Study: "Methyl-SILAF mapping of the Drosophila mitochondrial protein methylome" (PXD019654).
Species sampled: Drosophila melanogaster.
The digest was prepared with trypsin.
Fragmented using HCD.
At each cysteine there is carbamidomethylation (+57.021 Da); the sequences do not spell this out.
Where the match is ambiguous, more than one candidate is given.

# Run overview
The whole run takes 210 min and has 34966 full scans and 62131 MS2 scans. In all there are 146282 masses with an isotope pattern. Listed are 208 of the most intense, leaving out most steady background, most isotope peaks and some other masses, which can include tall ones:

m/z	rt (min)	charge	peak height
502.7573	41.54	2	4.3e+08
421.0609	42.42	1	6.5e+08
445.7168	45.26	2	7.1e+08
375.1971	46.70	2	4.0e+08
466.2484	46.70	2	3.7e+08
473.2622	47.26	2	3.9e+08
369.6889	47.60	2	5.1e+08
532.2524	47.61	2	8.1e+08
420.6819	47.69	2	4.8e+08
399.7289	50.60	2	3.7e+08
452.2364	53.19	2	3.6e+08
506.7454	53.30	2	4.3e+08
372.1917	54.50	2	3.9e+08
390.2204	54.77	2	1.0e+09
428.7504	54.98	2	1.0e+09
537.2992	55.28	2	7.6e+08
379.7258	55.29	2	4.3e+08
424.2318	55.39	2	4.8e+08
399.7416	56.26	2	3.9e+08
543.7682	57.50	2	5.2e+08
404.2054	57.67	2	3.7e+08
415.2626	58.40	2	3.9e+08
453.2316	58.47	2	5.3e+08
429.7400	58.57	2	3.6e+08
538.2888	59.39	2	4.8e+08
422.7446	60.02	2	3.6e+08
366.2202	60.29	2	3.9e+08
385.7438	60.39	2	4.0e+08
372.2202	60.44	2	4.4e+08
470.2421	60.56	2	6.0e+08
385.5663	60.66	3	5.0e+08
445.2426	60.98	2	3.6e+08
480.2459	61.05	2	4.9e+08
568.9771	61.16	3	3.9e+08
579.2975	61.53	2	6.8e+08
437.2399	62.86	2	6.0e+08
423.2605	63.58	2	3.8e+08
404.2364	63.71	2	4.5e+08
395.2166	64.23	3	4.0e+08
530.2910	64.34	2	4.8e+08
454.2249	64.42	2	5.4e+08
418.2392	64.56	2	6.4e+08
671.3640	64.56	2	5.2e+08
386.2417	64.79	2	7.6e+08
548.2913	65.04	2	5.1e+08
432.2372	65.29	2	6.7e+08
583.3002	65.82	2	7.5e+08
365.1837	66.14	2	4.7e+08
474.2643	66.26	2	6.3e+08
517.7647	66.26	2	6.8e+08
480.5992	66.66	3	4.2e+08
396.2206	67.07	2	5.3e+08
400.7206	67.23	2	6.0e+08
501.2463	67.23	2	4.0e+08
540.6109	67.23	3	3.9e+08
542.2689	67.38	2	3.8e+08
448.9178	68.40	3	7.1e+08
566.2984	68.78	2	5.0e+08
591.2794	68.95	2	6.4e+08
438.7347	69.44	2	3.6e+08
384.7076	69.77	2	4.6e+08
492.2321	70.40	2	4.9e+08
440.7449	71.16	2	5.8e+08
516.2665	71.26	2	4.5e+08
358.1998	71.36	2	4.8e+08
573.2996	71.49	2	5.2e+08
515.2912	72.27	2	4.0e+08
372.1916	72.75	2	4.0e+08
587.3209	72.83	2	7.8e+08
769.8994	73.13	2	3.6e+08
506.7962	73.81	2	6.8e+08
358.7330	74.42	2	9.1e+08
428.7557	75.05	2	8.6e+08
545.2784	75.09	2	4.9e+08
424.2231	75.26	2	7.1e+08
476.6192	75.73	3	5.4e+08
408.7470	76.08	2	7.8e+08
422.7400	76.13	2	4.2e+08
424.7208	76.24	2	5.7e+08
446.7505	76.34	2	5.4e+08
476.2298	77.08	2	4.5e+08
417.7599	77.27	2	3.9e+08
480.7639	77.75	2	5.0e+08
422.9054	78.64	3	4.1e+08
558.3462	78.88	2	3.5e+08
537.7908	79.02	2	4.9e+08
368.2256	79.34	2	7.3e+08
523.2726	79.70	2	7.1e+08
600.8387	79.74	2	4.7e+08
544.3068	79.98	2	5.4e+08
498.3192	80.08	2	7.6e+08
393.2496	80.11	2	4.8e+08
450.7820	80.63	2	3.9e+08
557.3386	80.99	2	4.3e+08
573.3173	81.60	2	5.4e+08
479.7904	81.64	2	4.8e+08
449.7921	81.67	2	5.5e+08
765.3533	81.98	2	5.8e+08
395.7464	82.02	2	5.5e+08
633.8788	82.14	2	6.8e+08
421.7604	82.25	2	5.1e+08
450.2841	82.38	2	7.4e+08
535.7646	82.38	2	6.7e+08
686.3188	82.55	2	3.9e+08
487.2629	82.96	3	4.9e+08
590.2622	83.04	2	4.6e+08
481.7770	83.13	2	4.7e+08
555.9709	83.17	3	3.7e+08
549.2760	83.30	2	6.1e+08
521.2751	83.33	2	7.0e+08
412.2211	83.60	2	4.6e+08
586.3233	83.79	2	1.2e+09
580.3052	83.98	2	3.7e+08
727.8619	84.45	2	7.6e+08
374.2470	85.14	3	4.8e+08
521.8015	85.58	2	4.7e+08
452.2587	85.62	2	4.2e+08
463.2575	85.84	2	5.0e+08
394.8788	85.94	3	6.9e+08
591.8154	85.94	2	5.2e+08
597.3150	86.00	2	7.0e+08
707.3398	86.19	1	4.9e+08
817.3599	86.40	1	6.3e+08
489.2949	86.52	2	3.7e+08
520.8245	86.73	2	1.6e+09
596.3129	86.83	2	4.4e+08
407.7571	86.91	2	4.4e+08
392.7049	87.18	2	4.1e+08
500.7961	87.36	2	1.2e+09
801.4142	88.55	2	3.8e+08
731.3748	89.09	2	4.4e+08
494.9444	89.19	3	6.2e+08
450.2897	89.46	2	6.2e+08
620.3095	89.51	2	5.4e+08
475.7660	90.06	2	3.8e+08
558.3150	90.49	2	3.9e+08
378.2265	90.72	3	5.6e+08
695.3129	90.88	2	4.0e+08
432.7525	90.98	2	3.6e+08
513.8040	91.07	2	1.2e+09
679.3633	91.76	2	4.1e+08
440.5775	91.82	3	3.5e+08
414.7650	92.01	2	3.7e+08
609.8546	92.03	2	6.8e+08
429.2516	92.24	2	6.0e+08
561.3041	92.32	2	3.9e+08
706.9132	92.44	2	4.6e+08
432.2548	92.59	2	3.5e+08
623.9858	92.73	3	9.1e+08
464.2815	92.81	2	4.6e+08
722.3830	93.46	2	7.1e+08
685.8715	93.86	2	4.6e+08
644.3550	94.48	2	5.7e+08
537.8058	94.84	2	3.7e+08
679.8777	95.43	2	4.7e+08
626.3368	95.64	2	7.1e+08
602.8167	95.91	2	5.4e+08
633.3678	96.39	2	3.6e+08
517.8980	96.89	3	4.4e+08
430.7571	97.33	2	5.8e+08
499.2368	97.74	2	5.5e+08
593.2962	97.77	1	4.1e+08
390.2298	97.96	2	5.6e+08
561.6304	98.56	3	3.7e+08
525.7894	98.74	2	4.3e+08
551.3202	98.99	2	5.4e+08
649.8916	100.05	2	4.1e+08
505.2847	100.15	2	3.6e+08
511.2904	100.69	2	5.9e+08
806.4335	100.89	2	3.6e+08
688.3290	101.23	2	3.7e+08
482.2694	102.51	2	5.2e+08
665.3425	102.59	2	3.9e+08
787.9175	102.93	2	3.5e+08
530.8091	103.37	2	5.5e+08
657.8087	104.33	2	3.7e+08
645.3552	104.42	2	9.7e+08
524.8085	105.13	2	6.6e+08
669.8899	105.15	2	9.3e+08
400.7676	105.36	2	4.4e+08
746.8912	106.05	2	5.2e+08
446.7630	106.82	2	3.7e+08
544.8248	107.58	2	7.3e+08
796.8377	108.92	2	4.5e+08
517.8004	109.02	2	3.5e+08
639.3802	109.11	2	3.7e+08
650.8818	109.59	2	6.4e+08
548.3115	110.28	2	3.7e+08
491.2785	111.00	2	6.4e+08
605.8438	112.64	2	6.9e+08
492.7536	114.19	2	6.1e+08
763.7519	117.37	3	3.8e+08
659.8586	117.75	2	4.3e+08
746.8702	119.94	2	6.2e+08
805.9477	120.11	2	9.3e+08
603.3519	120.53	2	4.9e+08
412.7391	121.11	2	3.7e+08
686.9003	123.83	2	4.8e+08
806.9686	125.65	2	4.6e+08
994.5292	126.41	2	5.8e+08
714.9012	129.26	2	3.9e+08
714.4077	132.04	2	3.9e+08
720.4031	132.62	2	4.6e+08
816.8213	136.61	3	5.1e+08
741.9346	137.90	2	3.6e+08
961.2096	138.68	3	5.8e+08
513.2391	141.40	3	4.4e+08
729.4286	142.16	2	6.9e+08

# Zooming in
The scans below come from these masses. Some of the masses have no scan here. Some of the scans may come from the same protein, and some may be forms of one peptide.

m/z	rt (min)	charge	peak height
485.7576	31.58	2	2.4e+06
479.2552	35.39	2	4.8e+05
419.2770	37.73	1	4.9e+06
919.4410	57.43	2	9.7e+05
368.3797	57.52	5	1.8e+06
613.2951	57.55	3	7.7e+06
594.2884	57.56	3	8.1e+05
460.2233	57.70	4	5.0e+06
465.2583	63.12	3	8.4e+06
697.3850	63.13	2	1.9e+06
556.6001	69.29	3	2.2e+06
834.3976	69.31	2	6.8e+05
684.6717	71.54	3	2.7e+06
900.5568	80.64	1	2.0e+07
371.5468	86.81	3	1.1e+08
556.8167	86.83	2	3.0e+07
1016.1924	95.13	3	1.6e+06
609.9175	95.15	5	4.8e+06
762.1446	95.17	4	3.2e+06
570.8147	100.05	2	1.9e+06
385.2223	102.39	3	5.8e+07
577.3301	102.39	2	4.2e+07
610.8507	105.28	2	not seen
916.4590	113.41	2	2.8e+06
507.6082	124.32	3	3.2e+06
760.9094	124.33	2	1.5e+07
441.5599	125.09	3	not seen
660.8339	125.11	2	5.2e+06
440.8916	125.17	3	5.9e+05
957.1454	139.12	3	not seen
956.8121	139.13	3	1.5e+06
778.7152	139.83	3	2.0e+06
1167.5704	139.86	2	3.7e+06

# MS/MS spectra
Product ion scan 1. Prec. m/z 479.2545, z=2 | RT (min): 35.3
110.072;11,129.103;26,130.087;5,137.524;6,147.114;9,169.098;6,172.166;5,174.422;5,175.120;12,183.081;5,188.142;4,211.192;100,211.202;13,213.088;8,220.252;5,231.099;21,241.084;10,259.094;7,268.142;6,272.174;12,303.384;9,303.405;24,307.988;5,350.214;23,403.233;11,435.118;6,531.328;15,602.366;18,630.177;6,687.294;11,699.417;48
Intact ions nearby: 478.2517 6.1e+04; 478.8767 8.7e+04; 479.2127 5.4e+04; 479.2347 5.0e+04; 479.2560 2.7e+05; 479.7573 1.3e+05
Sequence: EEPAKVER - almost certain, 99%
From: Farnesyl pyrophosphate synthase (Fpps, Q7KN61)
Peak labels: [(699.42, "y6"), (350.21, "y6^2+"), (231.10, "a2"), (602.37, "y5"), (531.33, "y4"), (175.12, "y1"), (403.23, "y3"), (241.08, "b2-18"), (259.09, "b2")]

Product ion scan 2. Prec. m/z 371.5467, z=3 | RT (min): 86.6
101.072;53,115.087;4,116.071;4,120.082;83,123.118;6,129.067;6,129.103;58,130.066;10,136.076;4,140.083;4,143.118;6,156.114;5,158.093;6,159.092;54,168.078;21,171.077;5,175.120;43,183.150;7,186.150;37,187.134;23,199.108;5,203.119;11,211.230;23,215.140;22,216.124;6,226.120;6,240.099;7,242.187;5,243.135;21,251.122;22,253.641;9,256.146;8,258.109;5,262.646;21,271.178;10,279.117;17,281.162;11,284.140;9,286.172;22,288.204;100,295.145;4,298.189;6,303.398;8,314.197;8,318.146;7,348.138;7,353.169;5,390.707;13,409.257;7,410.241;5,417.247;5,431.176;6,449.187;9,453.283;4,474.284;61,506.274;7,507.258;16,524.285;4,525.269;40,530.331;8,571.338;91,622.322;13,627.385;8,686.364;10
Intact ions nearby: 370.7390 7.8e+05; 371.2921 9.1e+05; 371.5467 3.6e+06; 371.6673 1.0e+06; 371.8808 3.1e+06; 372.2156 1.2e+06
Sequence: QGLKDPWLR - almost certain, 99%
From: NADH dehydrogenase [ubiquinone] 1 beta subcomplex subunit 3 (ND-B12, Q9W2E8)
Peak labels: [(288.20, "y2"), (571.34, "y4"), (474.28, "y3"), (159.09, "imm. W"), (101.07, "a1"), (175.12, "y1"), (525.27, "b5-17"), (286.17, "y4^2+"), (168.08, "b2-18"), (262.65, "b5-18^2+"), (622.32, "b6-17"), (281.16, "b3-18"), (271.18, "a3"), (686.36, "y5"), (284.14, "internal-PW"), (256.15, "internal-PW-28"), (409.26, "b4-18"), (158.09, "a2"), (242.19, "internal-LK"), (410.24, "b4-17"), (524.29, "b5-18")]

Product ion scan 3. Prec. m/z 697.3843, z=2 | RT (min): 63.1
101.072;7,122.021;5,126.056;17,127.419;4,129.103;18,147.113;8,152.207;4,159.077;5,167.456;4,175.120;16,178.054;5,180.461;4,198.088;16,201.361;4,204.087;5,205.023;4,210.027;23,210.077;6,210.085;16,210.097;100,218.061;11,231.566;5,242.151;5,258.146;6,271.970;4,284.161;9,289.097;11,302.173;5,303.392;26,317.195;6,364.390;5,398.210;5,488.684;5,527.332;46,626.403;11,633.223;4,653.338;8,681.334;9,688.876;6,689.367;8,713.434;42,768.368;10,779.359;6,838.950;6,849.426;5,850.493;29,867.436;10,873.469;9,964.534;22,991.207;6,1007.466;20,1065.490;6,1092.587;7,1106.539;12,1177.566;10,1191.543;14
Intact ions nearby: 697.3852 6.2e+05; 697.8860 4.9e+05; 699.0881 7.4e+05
Sequence: STLQNHSVPIAAR - almost certain, 99%
From: Farnesyl pyrophosphate synthase (Fpps, Q7KN61)
Peak labels: [(527.33, "y5"), (713.43, "y7"), (850.49, "y8"), (964.53, "y9"), (175.12, "y1"), (626.40, "y6"), (867.44, "b8"), (768.37, "b7"), (681.33, "b6"), (284.16, "b3-18"), (653.34, "a6"), (101.07, "imm. Q"), (1092.59, "y10"), (317.20, "y3"), (688.88, "precursor-17^2+"), (302.17, "b3"), (849.43, "b8-18")]

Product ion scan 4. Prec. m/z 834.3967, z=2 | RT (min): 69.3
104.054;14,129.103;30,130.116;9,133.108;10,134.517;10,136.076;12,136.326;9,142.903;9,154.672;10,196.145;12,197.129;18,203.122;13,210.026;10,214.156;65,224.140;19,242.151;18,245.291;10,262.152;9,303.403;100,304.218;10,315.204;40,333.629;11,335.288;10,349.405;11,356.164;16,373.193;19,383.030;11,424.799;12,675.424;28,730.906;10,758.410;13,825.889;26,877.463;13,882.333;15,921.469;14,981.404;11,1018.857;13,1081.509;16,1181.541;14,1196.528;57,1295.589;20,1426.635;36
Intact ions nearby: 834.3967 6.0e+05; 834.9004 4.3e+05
Sequence: QIMVDCYGKEEPAK - almost certain, 99%
From: Farnesyl pyrophosphate synthase (Fpps, Q7KN61)
Peak labels: [(214.16, "a2"), (1196.53, "y10"), (315.20, "y3"), (1426.64, "y12"), (129.10, "y1-18"), (825.89, "precursor-17^2+"), (1295.59, "y11"), (373.19, "b3"), (224.14, "b2-18"), (242.15, "b2"), (356.16, "b3-17"), (1081.51, "y9"), (921.47, "y8"), (104.05, "imm. M"), (758.41, "y7"), (136.08, "imm. Y")]

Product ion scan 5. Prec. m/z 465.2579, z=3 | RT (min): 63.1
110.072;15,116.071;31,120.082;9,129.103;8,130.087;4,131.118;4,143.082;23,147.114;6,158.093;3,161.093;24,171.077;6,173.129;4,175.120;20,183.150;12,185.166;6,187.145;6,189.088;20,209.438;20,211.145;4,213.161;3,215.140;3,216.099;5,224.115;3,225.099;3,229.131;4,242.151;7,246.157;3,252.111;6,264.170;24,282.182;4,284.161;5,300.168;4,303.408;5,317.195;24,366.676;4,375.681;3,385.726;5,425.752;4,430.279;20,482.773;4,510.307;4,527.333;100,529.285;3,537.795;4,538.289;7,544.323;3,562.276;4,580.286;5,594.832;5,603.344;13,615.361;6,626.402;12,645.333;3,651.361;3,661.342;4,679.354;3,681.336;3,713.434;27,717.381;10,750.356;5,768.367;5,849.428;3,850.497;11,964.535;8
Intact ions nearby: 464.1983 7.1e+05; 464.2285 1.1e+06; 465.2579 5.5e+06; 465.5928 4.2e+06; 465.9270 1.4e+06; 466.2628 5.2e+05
Same neutral mass as scan 3, at another charge and at about the same time. Shared peaks include that scan's b7, y1, y3, y5, y6, y7, y8 and y9.
Sequence: STLQNHSVPIAAR - almost certain, 99%
From: Farnesyl pyrophosphate synthase (Fpps, Q7KN61)
Peak labels: [(527.33, "y5"), (713.43, "y7"), (264.17, "y5^2+"), (161.09, "a2"), (317.20, "y3"), (143.08, "internal-AA"), (175.12, "y1"), (430.28, "y4"), (189.09, "b2"), (110.07, "imm. H"), (603.34, "y11^2+"), (183.15, "internal-PI-28"), (626.40, "y6"), (850.50, "y8"), (964.54, "y9"), (538.29, "y10-17^2+"), (242.15, "internal-LQ"), (252.11, "internal-NH"), (187.15, "internal-TL-28"), (171.08, "b2-18"), (750.36, "b7-18"), (284.16, "b3-18"), (768.37, "b7"), (594.83, "y11-17^2+"), (510.31, "y5-17"), (537.80, "y10-18^2+"), (300.17, "y3-17"), (425.75, "y8^2+"), (229.13, "y2-17"), (282.18, "internal-PIA"), (211.15, "internal-PI"), (482.77, "y9^2+"), (225.10, "internal-HS"), (158.09, "y1-17"), (681.34, "b6"), (246.16, "y2"), (215.14, "internal-TL"), (224.12, "internal-NH-28"), (375.68, "b7-18^2+"), (849.43, "b8-18")]

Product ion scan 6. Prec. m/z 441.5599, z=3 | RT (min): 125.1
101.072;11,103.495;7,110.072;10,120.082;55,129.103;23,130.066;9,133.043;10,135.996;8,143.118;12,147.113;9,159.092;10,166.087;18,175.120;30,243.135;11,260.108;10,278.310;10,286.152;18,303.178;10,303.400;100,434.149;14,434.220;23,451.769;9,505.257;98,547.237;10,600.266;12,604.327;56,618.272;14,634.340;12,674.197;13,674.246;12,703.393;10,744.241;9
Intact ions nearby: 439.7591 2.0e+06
Sequence: CSWLAVVAMQR via the M+2 peak - almost certain, 99%
From: Farnesyl pyrophosphate synthase (Fpps, Q7KN61)
Peak labels: [(505.26, "y4"), (604.33, "y5"), (175.12, "y1"), (434.22, "y3"), (286.15, "y2-17"), (434.15, "b3"), (618.27, "b5"), (600.27, "b5-18"), (101.07, "imm. Q"), (547.24, "b4"), (260.11, "internal-MQ"), (703.39, "y6"), (159.09, "imm. W"), (303.18, "y2"), (133.04, "a1")]

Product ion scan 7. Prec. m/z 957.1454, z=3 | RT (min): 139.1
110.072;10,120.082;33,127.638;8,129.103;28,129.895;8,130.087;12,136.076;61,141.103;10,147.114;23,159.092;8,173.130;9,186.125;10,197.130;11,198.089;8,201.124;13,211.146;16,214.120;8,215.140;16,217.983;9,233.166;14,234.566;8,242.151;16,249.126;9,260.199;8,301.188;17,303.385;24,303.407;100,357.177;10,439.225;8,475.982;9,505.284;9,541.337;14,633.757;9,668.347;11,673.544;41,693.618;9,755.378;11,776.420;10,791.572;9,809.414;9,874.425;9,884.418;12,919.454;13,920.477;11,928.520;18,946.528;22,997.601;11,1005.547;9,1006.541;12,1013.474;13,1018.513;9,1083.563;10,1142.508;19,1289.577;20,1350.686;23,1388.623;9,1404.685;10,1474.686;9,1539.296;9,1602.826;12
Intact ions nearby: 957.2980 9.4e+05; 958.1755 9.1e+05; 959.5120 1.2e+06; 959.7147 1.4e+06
Sequence: ELYKELGLPSTYAIFEEESYNMIK via the M+2 peak - highly likely, 90%
From: Farnesyl pyrophosphate synthase (Fpps, Q7KN61)
Peak labels: [(136.08, "imm. Y"), (120.08, "imm. F"), (129.10, "y1-18"), (147.11, "y1"), (946.53, "b8"), (1289.58, "y10"), (1142.51, "y9"), (928.52, "b8-18"), (215.14, "a2"), (1013.47, "y8"), (884.42, "y7"), (130.09, "y1-17"), (668.35, "y5"), (755.38, "y6"), (776.42, "b6"), (505.28, "y4"), (260.20, "y2")]

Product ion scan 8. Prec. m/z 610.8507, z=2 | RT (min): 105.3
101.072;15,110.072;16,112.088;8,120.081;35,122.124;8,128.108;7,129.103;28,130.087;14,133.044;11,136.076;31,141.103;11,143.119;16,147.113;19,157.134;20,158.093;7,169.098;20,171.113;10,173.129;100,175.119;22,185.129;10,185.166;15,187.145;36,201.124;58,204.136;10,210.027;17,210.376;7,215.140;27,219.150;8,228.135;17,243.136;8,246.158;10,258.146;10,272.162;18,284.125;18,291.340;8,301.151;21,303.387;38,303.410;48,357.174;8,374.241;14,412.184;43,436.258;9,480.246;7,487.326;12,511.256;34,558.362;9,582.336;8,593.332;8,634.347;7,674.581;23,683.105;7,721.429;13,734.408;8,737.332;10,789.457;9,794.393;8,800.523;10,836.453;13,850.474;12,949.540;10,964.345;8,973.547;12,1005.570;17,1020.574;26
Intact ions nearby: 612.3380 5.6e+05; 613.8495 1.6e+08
Sequence: TVAVEYALGIGK - almost certain, 99%
From: NADH dehydrogenase [ubiquinone] 1 beta subcomplex subunit 3 (ND-B12, Q9W2E8)
Peak labels: [(173.13, "a2"), (201.12, "b2"), (136.08, "imm. Y"), (129.10, "y1-18"), (1020.57, "y10"), (147.11, "y1"), (272.16, "b3"), (228.14, "internal-GIG"), (374.24, "y4"), (130.09, "y1-17"), (721.43, "y7"), (850.47, "y8"), (487.33, "y5"), (949.54, "y9"), (204.14, "y2"), (558.36, "y6")]

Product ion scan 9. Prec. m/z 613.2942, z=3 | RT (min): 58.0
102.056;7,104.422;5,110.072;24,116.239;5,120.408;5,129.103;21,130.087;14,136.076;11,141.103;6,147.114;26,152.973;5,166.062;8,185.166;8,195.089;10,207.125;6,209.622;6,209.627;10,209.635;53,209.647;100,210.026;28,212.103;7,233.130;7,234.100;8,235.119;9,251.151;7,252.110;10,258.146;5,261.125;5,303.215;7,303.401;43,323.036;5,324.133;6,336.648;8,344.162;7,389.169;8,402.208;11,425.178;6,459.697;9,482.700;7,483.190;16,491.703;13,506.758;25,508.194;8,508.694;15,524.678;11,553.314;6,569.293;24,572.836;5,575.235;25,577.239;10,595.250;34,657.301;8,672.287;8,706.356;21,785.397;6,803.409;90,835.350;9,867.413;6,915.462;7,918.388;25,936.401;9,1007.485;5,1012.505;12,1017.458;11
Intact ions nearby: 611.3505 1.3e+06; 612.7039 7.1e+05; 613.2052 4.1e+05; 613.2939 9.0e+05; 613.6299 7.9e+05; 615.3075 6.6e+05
Sequence: GGHHGEPYTVPHASTYK - almost certain, 99%
From: NADH dehydrogenase [ubiquinone] 1 beta subcomplex subunit 3 (ND-B12, Q9W2E8)
Peak labels: [(803.41, "y7"), (147.11, "y1"), (918.39, "b9-18"), (575.24, "b6"), (110.07, "imm. H"), (569.29, "y5"), (129.10, "y1-18"), (706.36, "y6"), (130.09, "y1-17"), (402.21, "y7^2+"), (136.08, "imm. Y"), (1017.46, "b10-18"), (252.11, "b3"), (195.09, "b4^2+"), (936.40, "b9"), (459.70, "b9-18^2+"), (835.35, "b8"), (336.65, "b7^2+"), (389.17, "b4"), (672.29, "b7"), (234.10, "b3-18"), (657.30, "internal-PHASTY"), (102.06, "imm. E"), (785.40, "y7-18"), (324.13, "internal-HGE")]

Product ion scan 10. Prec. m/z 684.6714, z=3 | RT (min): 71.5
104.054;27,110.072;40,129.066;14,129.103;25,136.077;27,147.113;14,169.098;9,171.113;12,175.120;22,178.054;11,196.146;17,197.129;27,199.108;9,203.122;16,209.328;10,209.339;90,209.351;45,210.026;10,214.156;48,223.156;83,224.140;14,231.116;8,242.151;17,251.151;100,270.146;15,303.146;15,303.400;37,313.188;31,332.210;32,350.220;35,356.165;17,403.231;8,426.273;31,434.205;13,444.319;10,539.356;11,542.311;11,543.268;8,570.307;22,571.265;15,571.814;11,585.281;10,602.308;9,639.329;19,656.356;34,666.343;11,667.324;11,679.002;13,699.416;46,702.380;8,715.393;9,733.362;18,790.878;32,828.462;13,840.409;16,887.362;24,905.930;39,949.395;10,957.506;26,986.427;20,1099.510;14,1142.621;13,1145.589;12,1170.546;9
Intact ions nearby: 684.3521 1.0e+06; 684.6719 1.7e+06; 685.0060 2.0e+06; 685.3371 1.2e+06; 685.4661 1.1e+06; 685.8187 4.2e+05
Against scan 4, the neutral mass is about 384.21 Da heavier. Recurring here: that scan's b2. Moved by the same mass: scan 4's y3 to 699.42 (y6 here), y7 to 1142.62 (y10 here).
Sequence: QIMVDCYGKEEPAKVER - almost certain, 99%
From: Farnesyl pyrophosphate synthase (Fpps, Q7KN61)
Peak labels: [(214.16, "a2"), (699.42, "y6"), (905.93, "y15^2+"), (790.88, "y13^2+"), (136.08, "imm. Y"), (104.05, "imm. M"), (957.51, "y8"), (175.12, "y1"), (733.36, "y12^2+"), (242.15, "b2"), (356.17, "b3-17"), (840.41, "y14^2+"), (224.14, "b2-18"), (1142.62, "y10"), (828.46, "y7"), (679.00, "precursor-17^3+"), (571.81, "y10^2+"), (949.40, "b8-18"), (403.23, "y3")]

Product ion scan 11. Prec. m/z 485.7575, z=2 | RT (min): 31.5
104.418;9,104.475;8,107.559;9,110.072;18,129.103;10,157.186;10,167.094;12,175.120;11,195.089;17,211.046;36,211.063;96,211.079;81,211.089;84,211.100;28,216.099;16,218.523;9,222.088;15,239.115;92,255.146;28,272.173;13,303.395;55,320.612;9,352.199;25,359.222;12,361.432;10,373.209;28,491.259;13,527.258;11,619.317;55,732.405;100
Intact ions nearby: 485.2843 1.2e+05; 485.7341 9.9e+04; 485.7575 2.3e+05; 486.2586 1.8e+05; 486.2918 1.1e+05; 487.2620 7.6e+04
Sequence: THIQQTSR - more likely than not, 80%
From: Farnesyl pyrophosphate synthase (Fpps, Q7KN61), if the peptide is right
Peak labels: [(732.41, "y6"), (239.12, "b2"), (619.32, "y5"), (352.20, "b3"), (110.07, "imm. H"), (491.26, "y4"), (175.12, "y1")]

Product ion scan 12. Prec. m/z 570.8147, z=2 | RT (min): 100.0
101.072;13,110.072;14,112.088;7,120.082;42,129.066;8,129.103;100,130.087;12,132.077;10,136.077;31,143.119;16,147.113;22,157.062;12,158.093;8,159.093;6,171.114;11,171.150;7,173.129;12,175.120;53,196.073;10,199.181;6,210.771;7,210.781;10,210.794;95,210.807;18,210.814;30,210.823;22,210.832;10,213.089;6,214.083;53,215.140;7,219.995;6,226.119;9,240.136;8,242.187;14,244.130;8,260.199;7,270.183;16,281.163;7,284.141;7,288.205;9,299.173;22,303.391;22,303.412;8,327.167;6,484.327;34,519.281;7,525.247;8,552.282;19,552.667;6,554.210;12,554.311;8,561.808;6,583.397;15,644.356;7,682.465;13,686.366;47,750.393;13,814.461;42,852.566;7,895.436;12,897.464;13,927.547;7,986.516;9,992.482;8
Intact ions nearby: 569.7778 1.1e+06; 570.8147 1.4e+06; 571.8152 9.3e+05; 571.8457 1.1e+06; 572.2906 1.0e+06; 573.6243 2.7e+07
Against scan 2, the neutral mass is about 28.00 Da heavier. The peaks in common include scan 2's y1, y2 and y5.
Sequence: [Formyl]-QGLKDPWLR - highly likely, 90%
From: NADH dehydrogenase [ubiquinone] 1 beta subcomplex subunit 3 (ND-B12, Q9W2E8)
Peak labels: [(214.08, "b2"), (175.12, "y1"), (686.37, "y5"), (814.46, "y6"), (299.17, "a3"), (552.28, "b5-18"), (101.07, "imm. Q"), (157.06, "b1"), (196.07, "b2-18"), (288.21, "y2"), (554.31, "y4-17"), (129.07, "a1"), (158.09, "y1-17"), (927.55, "y7"), (112.09, "imm. R-17"), (561.81, "precursor-18^2+"), (327.17, "b3"), (159.09, "imm. W")]

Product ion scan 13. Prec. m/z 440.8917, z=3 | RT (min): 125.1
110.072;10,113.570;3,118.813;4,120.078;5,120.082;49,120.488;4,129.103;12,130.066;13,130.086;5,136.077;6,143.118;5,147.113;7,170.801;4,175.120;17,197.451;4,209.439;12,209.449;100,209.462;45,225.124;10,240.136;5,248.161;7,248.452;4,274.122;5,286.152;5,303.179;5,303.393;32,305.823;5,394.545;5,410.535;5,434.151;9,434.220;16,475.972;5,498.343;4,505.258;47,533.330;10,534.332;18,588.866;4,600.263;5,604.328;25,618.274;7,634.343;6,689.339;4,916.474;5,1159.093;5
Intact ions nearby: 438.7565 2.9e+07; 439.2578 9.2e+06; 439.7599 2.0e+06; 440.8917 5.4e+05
Sequence: CSWLAVVAMQR - almost certain, 99%
From: Farnesyl pyrophosphate synthase (Fpps, Q7KN61)
Peak labels: [(505.26, "y4"), (604.33, "y5"), (175.12, "y1"), (434.22, "y3"), (434.15, "b3"), (618.27, "b5"), (600.26, "b5-18"), (303.18, "y2"), (286.15, "y2-17")]

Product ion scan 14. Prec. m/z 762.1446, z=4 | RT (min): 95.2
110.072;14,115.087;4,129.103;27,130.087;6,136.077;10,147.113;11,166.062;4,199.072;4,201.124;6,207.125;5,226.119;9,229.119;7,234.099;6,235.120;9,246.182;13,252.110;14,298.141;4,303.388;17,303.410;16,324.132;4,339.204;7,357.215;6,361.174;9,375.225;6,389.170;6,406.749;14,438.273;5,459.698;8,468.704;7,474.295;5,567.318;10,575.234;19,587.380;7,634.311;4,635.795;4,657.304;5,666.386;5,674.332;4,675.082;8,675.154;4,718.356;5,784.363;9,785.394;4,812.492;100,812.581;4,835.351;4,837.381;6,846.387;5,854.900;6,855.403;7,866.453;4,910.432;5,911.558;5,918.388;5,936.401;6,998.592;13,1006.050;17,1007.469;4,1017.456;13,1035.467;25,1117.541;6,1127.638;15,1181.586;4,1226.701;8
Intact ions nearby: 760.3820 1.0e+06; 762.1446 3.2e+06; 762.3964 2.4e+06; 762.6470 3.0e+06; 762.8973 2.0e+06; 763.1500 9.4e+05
Against scan 9, the neutral mass is about 1207.69 Da heavier. Recurring here: scan 9's b3, b4, b6, b8, b9 and y1. Moved by the same mass, divided by the ion's charge: scan 9's y7^2+ to 1006.05 (y18^2+ here).
Sequence: GGHHGEPYTVPHASTYKVESVPQLVEVK - almost certain, 99%
From: NADH dehydrogenase [ubiquinone] 1 beta subcomplex subunit 3 (ND-B12, Q9W2E8)
Peak labels: [(812.49, "y7"), (129.10, "y1-18"), (1035.47, "b10"), (575.23, "b6"), (1006.05, "y18^2+"), (1127.64, "y10"), (110.07, "imm. H"), (252.11, "b3"), (406.75, "y7^2+"), (246.18, "y2"), (998.59, "y9"), (1017.46, "b10-18"), (147.11, "y1"), (567.32, "internal-PQLVE"), (136.08, "imm. Y"), (226.12, "internal-PQ"), (361.17, "a4"), (235.12, "internal-PH"), (459.70, "b9-18^2+"), (1226.70, "y11"), (229.12, "internal-VE"), (587.38, "y5"), (339.20, "internal-PQL"), (468.70, "b9^2+"), (936.40, "b9"), (130.09, "y1-17"), (357.22, "y3-18"), (234.10, "b3-18"), (389.17, "b4"), (375.23, "y3"), (201.12, "internal-TV"), (837.38, "b16-18^2+"), (1117.54, "b21^2+"), (846.39, "b16^2+"), (474.30, "y4"), (666.39, "internal-PQLVEV"), (918.39, "b9-18"), (438.27, "internal-VPQL"), (911.56, "y8"), (910.43, "b17^2+"), (207.13, "internal-PH-28"), (657.30, "internal-PHASTY"), (835.35, "b8"), (1007.47, "a10"), (324.13, "internal-HGE")]

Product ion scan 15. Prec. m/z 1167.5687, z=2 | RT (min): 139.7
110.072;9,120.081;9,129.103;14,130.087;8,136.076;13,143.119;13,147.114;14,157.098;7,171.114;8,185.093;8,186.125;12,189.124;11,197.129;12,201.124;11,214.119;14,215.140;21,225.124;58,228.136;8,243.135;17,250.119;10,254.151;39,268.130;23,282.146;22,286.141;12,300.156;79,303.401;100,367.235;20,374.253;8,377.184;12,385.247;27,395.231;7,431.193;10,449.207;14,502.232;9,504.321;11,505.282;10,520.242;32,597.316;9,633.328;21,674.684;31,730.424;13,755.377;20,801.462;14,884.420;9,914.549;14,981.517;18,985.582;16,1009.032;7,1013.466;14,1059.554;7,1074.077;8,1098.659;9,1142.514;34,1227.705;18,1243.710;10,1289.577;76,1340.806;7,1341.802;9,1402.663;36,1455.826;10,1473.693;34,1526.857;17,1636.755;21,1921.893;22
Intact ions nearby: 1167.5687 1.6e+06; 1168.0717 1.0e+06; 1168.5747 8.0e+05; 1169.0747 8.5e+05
Sequence: ELGLPSTYAIFEEESYNMIK - almost certain, 99%
From: Farnesyl pyrophosphate synthase (Fpps, Q7KN61)
Peak labels: [(300.16, "b3"), (1289.58, "y10"), (225.12, "b2-18"), (1402.66, "y11"), (1142.51, "y9"), (1473.69, "y12"), (520.24, "internal-PSTYA"), (268.13, "internal-PST-18"), (1921.89, "y16"), (282.15, "b3-18"), (215.14, "a2"), (633.33, "internal-PSTYAI"), (1636.76, "y13"), (755.38, "y6"), (243.14, "b2"), (147.11, "y1"), (129.10, "y1-18"), (1013.47, "y8"), (449.21, "internal-PSTY"), (136.08, "imm. Y"), (143.12, "internal-LG-28"), (286.14, "internal-PST"), (505.28, "y4"), (884.42, "y7"), (120.08, "imm. F"), (185.09, "internal-PS"), (130.09, "y1-17"), (171.11, "internal-LG"), (157.10, "internal-PS-28"), (395.23, "b4-18")]

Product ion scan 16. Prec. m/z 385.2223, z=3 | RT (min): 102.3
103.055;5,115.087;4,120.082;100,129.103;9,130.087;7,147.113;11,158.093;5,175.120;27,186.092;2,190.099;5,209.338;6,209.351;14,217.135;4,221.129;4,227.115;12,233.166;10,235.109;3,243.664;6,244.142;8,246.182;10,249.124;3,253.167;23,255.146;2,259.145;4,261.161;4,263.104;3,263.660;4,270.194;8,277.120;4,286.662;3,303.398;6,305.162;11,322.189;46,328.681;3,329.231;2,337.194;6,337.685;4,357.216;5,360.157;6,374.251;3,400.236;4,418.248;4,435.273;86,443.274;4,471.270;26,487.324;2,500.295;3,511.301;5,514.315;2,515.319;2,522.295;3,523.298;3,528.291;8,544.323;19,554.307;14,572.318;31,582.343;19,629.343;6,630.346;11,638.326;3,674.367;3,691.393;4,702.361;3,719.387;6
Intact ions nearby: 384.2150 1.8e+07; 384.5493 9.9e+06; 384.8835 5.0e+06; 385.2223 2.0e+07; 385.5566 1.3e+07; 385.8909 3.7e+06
Sequence: SRLNTFLFR - almost certain, 99%
From: NADH dehydrogenase [ubiquinone] 1 beta subcomplex subunit 3 (ND-B12, Q9W2E8)
Peak labels: [(120.08, "imm. F"), (435.27, "y3"), (322.19, "y2"), (572.32, "b5"), (175.12, "y1"), (471.27, "b4"), (544.32, "a5"), (582.34, "y4"), (554.31, "b5-18"), (227.12, "b2-17"), (305.16, "y2-17"), (233.17, "internal-FL-28"), (270.19, "internal-RL"), (244.14, "b2"), (719.39, "b6"), (158.09, "y1-17"), (221.13, "internal-TF-28"), (691.39, "a6"), (261.16, "internal-FL"), (418.25, "y3-17"), (443.27, "a4"), (249.12, "internal-TF"), (702.36, "b6-17"), (286.66, "b5^2+"), (329.23, "a3")]

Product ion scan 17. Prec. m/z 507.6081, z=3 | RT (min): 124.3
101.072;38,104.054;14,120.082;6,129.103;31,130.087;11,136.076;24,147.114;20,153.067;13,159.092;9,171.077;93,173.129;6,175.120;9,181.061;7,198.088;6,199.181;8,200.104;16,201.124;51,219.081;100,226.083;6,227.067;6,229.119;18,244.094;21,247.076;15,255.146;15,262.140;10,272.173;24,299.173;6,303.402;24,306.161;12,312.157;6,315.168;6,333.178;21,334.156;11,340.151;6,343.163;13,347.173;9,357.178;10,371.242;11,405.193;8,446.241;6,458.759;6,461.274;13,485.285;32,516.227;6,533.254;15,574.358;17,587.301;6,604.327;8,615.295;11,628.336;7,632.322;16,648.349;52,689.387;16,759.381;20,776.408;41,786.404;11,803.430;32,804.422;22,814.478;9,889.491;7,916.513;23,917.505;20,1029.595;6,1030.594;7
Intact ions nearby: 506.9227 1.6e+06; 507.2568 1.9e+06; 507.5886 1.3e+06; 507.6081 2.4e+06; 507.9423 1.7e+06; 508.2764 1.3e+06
Sequence: WFAQVLQYNVPR - almost certain, 99%
From: Farnesyl pyrophosphate synthase (Fpps, Q7KN61)
Peak labels: [(648.35, "y5"), (776.41, "y6"), (101.07, "imm. Q"), (485.29, "y4"), (272.17, "y2"), (136.08, "imm. Y"), (759.38, "y6-17"), (632.32, "b5"), (255.15, "y2-17"), (533.25, "b4"), (306.16, "a2"), (334.16, "b2"), (371.24, "y3"), (615.30, "b5-17"), (159.09, "imm. W"), (347.17, "internal-FAQ"), (175.12, "y1"), (604.33, "a5"), (405.19, "b3"), (889.49, "y7"), (120.08, "imm. F"), (446.24, "internal-FAQV"), (299.17, "internal-AQV"), (516.23, "b4-17")]
Likely also present: DMQDILNDLKADK (3+, m/z 506.92): y1 147.11, b2 247.08, y2 262.14, y3 333.18, y4 461.27, y5 574.36, y6 689.39, y7 803.43, y8 916.51, y9 1029.60

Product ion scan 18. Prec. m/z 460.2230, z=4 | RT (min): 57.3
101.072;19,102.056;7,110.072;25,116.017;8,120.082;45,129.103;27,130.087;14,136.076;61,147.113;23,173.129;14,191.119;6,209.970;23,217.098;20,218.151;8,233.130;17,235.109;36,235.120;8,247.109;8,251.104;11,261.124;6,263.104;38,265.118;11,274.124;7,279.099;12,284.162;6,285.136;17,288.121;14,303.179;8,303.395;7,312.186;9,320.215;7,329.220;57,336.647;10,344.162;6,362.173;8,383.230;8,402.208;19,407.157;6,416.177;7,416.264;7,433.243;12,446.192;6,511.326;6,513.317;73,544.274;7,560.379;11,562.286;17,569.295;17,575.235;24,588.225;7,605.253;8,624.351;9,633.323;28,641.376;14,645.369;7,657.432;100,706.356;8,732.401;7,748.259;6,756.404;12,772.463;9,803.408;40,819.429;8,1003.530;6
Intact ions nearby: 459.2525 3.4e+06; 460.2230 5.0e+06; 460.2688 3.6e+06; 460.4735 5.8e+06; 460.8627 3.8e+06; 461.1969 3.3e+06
The same neutral mass as scan 9, in a different charge state. The peaks in common include scan 9's b6, b7^2+, y1, y5, y6, y7 and y7^2+.
Sequence: GGHHGEPYTVPHASTYK - almost certain, 99%
From: NADH dehydrogenase [ubiquinone] 1 beta subcomplex subunit 3 (ND-B12, Q9W2E8)
Peak labels: [(136.08, "imm. Y"), (803.41, "y7"), (129.10, "y1-18"), (110.07, "imm. H"), (575.24, "b6"), (147.11, "y1"), (402.21, "y7^2+"), (569.30, "y5"), (130.09, "y1-17"), (288.12, "b6^2+"), (336.65, "b7^2+"), (362.17, "internal-PYT"), (706.36, "y6"), (102.06, "imm. E"), (446.19, "b5"), (344.16, "internal-PYT-18"), (1003.53, "y9")]
Likely also present: YDQPLAGR (2+, m/z 460.24): b2 279.10, y3 303.18, b3 407.16, y4 416.26, y5 513.32, y6 641.38, y7 756.40

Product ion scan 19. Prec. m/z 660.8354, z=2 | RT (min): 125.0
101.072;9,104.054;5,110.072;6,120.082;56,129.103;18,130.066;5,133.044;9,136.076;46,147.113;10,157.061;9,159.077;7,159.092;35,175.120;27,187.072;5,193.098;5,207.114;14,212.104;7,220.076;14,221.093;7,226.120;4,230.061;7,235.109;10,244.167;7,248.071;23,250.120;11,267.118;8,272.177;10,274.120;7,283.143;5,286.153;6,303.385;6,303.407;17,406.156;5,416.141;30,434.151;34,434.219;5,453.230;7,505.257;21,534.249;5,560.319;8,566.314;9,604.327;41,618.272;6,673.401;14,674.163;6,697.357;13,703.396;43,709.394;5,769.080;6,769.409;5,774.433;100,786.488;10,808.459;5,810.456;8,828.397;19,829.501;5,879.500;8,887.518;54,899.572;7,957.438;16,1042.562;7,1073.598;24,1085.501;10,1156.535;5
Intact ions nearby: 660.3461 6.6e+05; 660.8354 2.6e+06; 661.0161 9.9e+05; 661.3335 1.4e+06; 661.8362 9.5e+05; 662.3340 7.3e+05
Same neutral mass as scan 13, in a different charge state and at about the same time. Recurring here: that scan's b3, b5, y1, y3, y4 and y5.
Sequence: CSWLAVVAMQR - almost certain, 99%
From: Farnesyl pyrophosphate synthase (Fpps, Q7KN61)
Peak labels: [(774.43, "y7"), (887.52, "y8"), (703.40, "y6"), (604.33, "y5"), (159.09, "imm. W"), (434.15, "b3"), (416.14, "b3-18"), (175.12, "y1"), (1073.60, "y9"), (248.07, "b2"), (505.26, "y4"), (220.08, "a2"), (101.07, "imm. Q"), (133.04, "a1"), (230.06, "b2-18"), (274.12, "internal-SW"), (286.15, "y2-17"), (618.27, "b5"), (406.16, "a3"), (104.05, "imm. M"), (434.22, "y3")]
Likely also present: YAQEMMLFMR (2+, m/z 660.30): b2 235.11, y3 453.23, y4 566.31, y5 697.36, y6 828.40, y7 957.44, y8 1085.50, y9 1156.54

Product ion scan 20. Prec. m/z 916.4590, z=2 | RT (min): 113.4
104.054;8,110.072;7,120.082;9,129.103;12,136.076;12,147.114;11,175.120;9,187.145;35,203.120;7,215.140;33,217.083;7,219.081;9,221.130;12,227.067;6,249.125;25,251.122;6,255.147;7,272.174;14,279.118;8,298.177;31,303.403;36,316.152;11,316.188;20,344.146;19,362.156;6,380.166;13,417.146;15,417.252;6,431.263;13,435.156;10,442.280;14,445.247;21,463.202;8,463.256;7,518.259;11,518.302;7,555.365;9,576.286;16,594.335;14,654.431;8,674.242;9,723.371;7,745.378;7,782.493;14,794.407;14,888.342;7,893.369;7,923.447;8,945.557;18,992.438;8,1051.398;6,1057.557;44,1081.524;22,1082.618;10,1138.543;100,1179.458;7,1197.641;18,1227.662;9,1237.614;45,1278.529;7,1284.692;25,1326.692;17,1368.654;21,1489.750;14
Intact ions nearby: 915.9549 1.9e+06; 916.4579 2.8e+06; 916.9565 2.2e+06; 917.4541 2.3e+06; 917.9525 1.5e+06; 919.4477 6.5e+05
Sequence: SMDTIGGLPTELVNEQK - highly likely, 90%
From: Farnesyl pyrophosphate synthase (Fpps, Q7KN61)
Peak labels: [(1057.56, "y9"), (1284.69, "y12"), (417.15, "b4-18"), (129.10, "y1-18"), (147.11, "y1"), (518.26, "y4"), (435.16, "b4"), (1227.66, "y11"), (219.08, "b2"), (104.05, "imm. M")]

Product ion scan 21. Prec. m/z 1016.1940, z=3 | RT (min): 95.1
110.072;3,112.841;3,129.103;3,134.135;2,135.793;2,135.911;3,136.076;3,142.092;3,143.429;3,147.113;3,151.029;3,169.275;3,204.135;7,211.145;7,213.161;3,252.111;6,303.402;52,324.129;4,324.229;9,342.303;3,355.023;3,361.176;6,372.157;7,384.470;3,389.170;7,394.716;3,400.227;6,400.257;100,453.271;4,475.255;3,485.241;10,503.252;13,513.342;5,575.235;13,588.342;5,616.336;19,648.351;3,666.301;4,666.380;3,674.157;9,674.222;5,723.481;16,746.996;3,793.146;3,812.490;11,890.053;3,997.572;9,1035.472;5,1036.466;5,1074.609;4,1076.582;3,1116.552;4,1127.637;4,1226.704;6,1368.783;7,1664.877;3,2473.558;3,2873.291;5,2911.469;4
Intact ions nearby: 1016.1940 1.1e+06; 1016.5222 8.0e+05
Sequence: GGHHGEPYTVPHASTYKVESVPQLVEVK via the M+1 peak - highly likely, 90%
From: NADH dehydrogenase [ubiquinone] 1 beta subcomplex subunit 3 (ND-B12, Q9W2E8)
Peak labels: [(575.24, "b6"), (812.49, "y7"), (389.17, "b4"), (361.18, "a4"), (252.11, "b3"), (1226.70, "y11"), (1036.47, "b10 iso1"), (1035.47, "b10"), (1127.64, "y10"), (110.07, "imm. H"), (136.08, "imm. Y"), (147.11, "y1"), (129.10, "y1-18")]

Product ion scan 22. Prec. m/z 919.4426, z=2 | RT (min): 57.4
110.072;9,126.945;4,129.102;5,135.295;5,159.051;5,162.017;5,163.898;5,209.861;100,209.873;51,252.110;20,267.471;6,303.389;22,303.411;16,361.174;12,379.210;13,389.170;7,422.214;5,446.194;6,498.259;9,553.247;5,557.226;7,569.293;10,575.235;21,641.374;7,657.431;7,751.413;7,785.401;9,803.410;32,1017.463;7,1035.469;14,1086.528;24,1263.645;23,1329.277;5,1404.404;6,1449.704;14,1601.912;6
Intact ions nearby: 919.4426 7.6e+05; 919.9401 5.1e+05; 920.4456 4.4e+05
The same neutral mass as scan 18, in a different charge state and at about the same time. Recurring here: scan 18's b5, b6, y5 and y7.
Sequence: GGHHGEPYTVPHASTYK - highly likely, 90%
From: NADH dehydrogenase [ubiquinone] 1 beta subcomplex subunit 3 (ND-B12, Q9W2E8)
Peak labels: [(803.41, "y7"), (1263.65, "y11"), (575.24, "b6"), (252.11, "b3"), (1035.47, "b10"), (1449.70, "y13"), (361.17, "a4"), (569.29, "y5"), (110.07, "imm. H"), (785.40, "y7-18"), (498.26, "y4"), (389.17, "b4"), (557.23, "b6-18"), (1017.46, "b10-18"), (446.19, "b5"), (129.10, "y1-18")]

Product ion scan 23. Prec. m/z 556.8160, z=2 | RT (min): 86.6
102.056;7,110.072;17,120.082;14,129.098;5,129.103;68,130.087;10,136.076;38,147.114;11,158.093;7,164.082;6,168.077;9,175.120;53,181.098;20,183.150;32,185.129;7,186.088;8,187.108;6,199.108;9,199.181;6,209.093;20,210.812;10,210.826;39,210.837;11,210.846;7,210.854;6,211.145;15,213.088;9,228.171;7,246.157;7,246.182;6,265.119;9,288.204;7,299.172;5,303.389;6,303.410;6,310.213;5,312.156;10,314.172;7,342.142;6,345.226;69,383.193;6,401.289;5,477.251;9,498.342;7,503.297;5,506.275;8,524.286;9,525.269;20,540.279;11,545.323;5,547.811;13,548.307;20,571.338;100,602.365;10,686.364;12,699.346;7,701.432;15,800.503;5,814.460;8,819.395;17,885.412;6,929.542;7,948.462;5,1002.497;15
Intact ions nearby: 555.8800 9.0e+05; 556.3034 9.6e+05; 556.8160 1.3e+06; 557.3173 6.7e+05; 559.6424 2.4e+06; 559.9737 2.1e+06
Same neutral mass as scan 2, at another charge and at about the same time. The peaks in common include that scan's y1, y2, y4 and y5.
Sequence: QGLKDPWLR - almost certain, 99%
From: NADH dehydrogenase [ubiquinone] 1 beta subcomplex subunit 3 (ND-B12, Q9W2E8)
Peak labels: [(571.34, "y4"), (175.12, "y1"), (525.27, "b5-17"), (548.31, "precursor-17^2+"), (547.81, "precursor-18^2+"), (686.36, "y5"), (524.29, "b5-18"), (168.08, "b2-18"), (814.46, "y6"), (186.09, "b2"), (158.09, "a2"), (288.20, "y2"), (299.17, "b3")]

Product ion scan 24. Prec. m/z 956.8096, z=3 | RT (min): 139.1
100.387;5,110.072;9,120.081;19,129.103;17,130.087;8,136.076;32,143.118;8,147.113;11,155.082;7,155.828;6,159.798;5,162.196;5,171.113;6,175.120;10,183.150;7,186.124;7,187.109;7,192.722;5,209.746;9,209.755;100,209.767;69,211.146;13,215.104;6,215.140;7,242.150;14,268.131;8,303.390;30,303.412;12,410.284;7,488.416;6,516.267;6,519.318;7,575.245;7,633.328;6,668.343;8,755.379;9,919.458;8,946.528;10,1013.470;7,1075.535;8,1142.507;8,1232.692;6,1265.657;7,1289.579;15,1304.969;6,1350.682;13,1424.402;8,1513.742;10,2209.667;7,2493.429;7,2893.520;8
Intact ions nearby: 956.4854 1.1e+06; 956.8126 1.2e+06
Sequence: ELYKELGLPSTYAIFEEESYNMIK via the M+1 peak - highly likely, 90%
From: Farnesyl pyrophosphate synthase (Fpps, Q7KN61)
Peak labels: [(136.08, "imm. Y"), (120.08, "imm. F"), (129.10, "y1-18"), (1289.58, "y10"), (147.11, "y1"), (946.53, "b8"), (755.38, "y6"), (668.34, "y5"), (1142.51, "y9"), (130.09, "y1-17"), (1013.47, "y8"), (215.14, "a2"), (633.33, "internal-PSTYAI")]

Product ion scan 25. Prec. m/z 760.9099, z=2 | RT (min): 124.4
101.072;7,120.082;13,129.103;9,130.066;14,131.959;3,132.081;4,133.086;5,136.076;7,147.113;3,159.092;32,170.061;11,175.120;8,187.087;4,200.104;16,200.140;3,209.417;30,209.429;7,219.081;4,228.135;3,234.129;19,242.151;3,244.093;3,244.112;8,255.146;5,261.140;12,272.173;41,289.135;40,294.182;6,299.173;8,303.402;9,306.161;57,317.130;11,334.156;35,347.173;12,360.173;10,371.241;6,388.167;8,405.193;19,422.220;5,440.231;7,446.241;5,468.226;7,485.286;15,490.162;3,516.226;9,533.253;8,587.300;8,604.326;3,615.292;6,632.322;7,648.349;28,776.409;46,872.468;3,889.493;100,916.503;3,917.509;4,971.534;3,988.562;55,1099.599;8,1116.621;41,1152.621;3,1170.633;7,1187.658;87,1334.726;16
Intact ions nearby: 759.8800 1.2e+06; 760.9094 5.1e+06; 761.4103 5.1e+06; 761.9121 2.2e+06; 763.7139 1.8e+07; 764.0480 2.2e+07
Same neutral mass as scan 17, at another charge and at about the same time. Recurring here: scan 17's b5, y1, y2, y3, y4, y5, y6 and y7.
Sequence: WFAQVLQYNVPR - almost certain, 99%
From: Farnesyl pyrophosphate synthase (Fpps, Q7KN61)
Peak labels: [(889.49, "y7"), (1187.66, "y10"), (306.16, "a2"), (988.56, "y8"), (776.41, "y6"), (272.17, "y2"), (1116.62, "y9"), (334.16, "b2"), (159.09, "imm. W"), (648.35, "y5"), (405.19, "b3"), (200.10, "internal-AQ"), (1334.73, "y11"), (485.29, "y4"), (120.08, "imm. F"), (347.17, "internal-FAQ"), (516.23, "b4-17"), (533.25, "b4"), (175.12, "y1"), (299.17, "internal-AQV"), (1099.60, "y9-17"), (136.08, "imm. Y"), (1170.63, "y10-17"), (632.32, "b5"), (101.07, "imm. Q"), (371.24, "y3"), (615.29, "b5-17"), (446.24, "internal-FAQV"), (255.15, "y2-17"), (872.47, "y7-17"), (604.33, "a5"), (228.14, "internal-QV"), (200.14, "internal-QV-28"), (971.53, "y8-17"), (242.15, "internal-LQ")]

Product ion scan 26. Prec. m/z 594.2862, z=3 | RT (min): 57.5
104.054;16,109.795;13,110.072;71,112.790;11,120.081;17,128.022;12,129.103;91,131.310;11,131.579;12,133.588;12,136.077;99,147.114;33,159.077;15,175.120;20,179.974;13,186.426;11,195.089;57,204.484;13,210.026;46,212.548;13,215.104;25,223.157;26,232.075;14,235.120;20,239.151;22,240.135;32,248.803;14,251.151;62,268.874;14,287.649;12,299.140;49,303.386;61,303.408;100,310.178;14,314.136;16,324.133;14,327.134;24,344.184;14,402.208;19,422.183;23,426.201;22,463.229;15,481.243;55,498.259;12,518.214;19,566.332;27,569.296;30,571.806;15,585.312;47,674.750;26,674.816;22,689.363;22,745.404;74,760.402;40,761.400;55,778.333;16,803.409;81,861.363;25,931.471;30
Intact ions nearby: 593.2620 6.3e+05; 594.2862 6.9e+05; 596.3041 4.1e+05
Relative to scan 9, the neutral mass is about 57.02 Da lighter. The two peak together, so the shorter may have broken off the longer in the ion source. Recurring here: that scan's y1, y5, y7 and y7^2+. Moved by the same mass: scan 9's b3 to 195.09 (b2 here), b6 to 518.21 (b5 here), b8 to 778.33 (b7 here).
Sequence: GHHGEPYTVPHASTYK - almost certain, 99%
From: NADH dehydrogenase [ubiquinone] 1 beta subcomplex subunit 3 (ND-B12, Q9W2E8)
Peak labels: [(136.08, "imm. Y"), (129.10, "y1-18"), (803.41, "y7"), (110.07, "imm. H"), (195.09, "b2"), (147.11, "y1"), (569.30, "y5"), (861.36, "b8-18"), (518.21, "b5"), (402.21, "y7^2+"), (314.14, "b3-18"), (778.33, "b7"), (324.13, "internal-HGE"), (310.18, "y2"), (498.26, "y4")]

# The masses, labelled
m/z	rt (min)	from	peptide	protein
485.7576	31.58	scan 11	THIQQTSR (uncertain)	Fpps, if the peptide is right
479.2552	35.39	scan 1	EEPAKVER	Fpps
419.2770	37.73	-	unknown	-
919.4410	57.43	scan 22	GGHHGEPYTVPHASTYK	ND-B12
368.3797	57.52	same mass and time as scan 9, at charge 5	GGHHGEPYTVPHASTYK	ND-B12
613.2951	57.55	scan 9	GGHHGEPYTVPHASTYK	ND-B12
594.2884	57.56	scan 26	GHHGEPYTVPHASTYK	ND-B12
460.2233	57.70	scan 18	GGHHGEPYTVPHASTYK	ND-B12
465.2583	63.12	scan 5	STLQNHSVPIAAR	Fpps
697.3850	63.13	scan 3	STLQNHSVPIAAR	Fpps
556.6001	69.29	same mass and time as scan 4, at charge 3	QIMVDCYGKEEPAK	Fpps
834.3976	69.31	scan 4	QIMVDCYGKEEPAK	Fpps
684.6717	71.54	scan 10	QIMVDCYGKEEPAKVER	Fpps
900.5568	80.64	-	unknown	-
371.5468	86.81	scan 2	QGLKDPWLR	ND-B12
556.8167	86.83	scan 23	QGLKDPWLR	ND-B12
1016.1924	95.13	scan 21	GGHHGEPYTVPHASTYKVESVPQLVEVK via the M+1 peak	ND-B12
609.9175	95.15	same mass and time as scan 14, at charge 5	GGHHGEPYTVPHASTYKVESVPQLVEVK	ND-B12
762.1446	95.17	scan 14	GGHHGEPYTVPHASTYKVESVPQLVEVK	ND-B12
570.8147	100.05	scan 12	[Formyl]-QGLKDPWLR	ND-B12
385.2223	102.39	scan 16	SRLNTFLFR	ND-B12
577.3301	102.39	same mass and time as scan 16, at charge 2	SRLNTFLFR	ND-B12
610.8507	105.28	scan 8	TVAVEYALGIGK	ND-B12
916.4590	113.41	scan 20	SMDTIGGLPTELVNEQK	Fpps
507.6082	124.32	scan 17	WFAQVLQYNVPR	Fpps
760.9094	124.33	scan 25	WFAQVLQYNVPR	Fpps
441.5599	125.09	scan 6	CSWLAVVAMQR via the M+2 peak	Fpps
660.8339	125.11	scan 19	CSWLAVVAMQR	Fpps
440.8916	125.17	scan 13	CSWLAVVAMQR	Fpps
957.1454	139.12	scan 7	ELYKELGLPSTYAIFEEESYNMIK via the M+2 peak	Fpps
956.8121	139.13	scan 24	ELYKELGLPSTYAIFEEESYNMIK via the M+1 peak	Fpps
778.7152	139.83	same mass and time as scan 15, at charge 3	ELGLPSTYAIFEEESYNMIK	Fpps
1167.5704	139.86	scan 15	ELGLPSTYAIFEEESYNMIK	Fpps

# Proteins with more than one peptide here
- Scans 1, 3, 4, 5, 6, 7, 10, 13, 15, 17, 19, 20, 24 and 25: 9 peptides of Farnesyl pyrophosphate synthase (Fpps, Q7KN61). These scans cover residues 39-55, 64-76, 113-124, 333-343, 350-366 and 369-392 of its 419 residues. Scan 11 may belong here too.
- Scans 2, 8, 9, 12, 14, 16, 18, 21, 22, 23 and 26: 6 peptides of NADH dehydrogenase [ubiquinone] 1 beta subcomplex subunit 3 (ND-B12, Q9W2E8). These scans cover residues 2-29, 35-43, 59-67 and 79-90 of its 110 residues.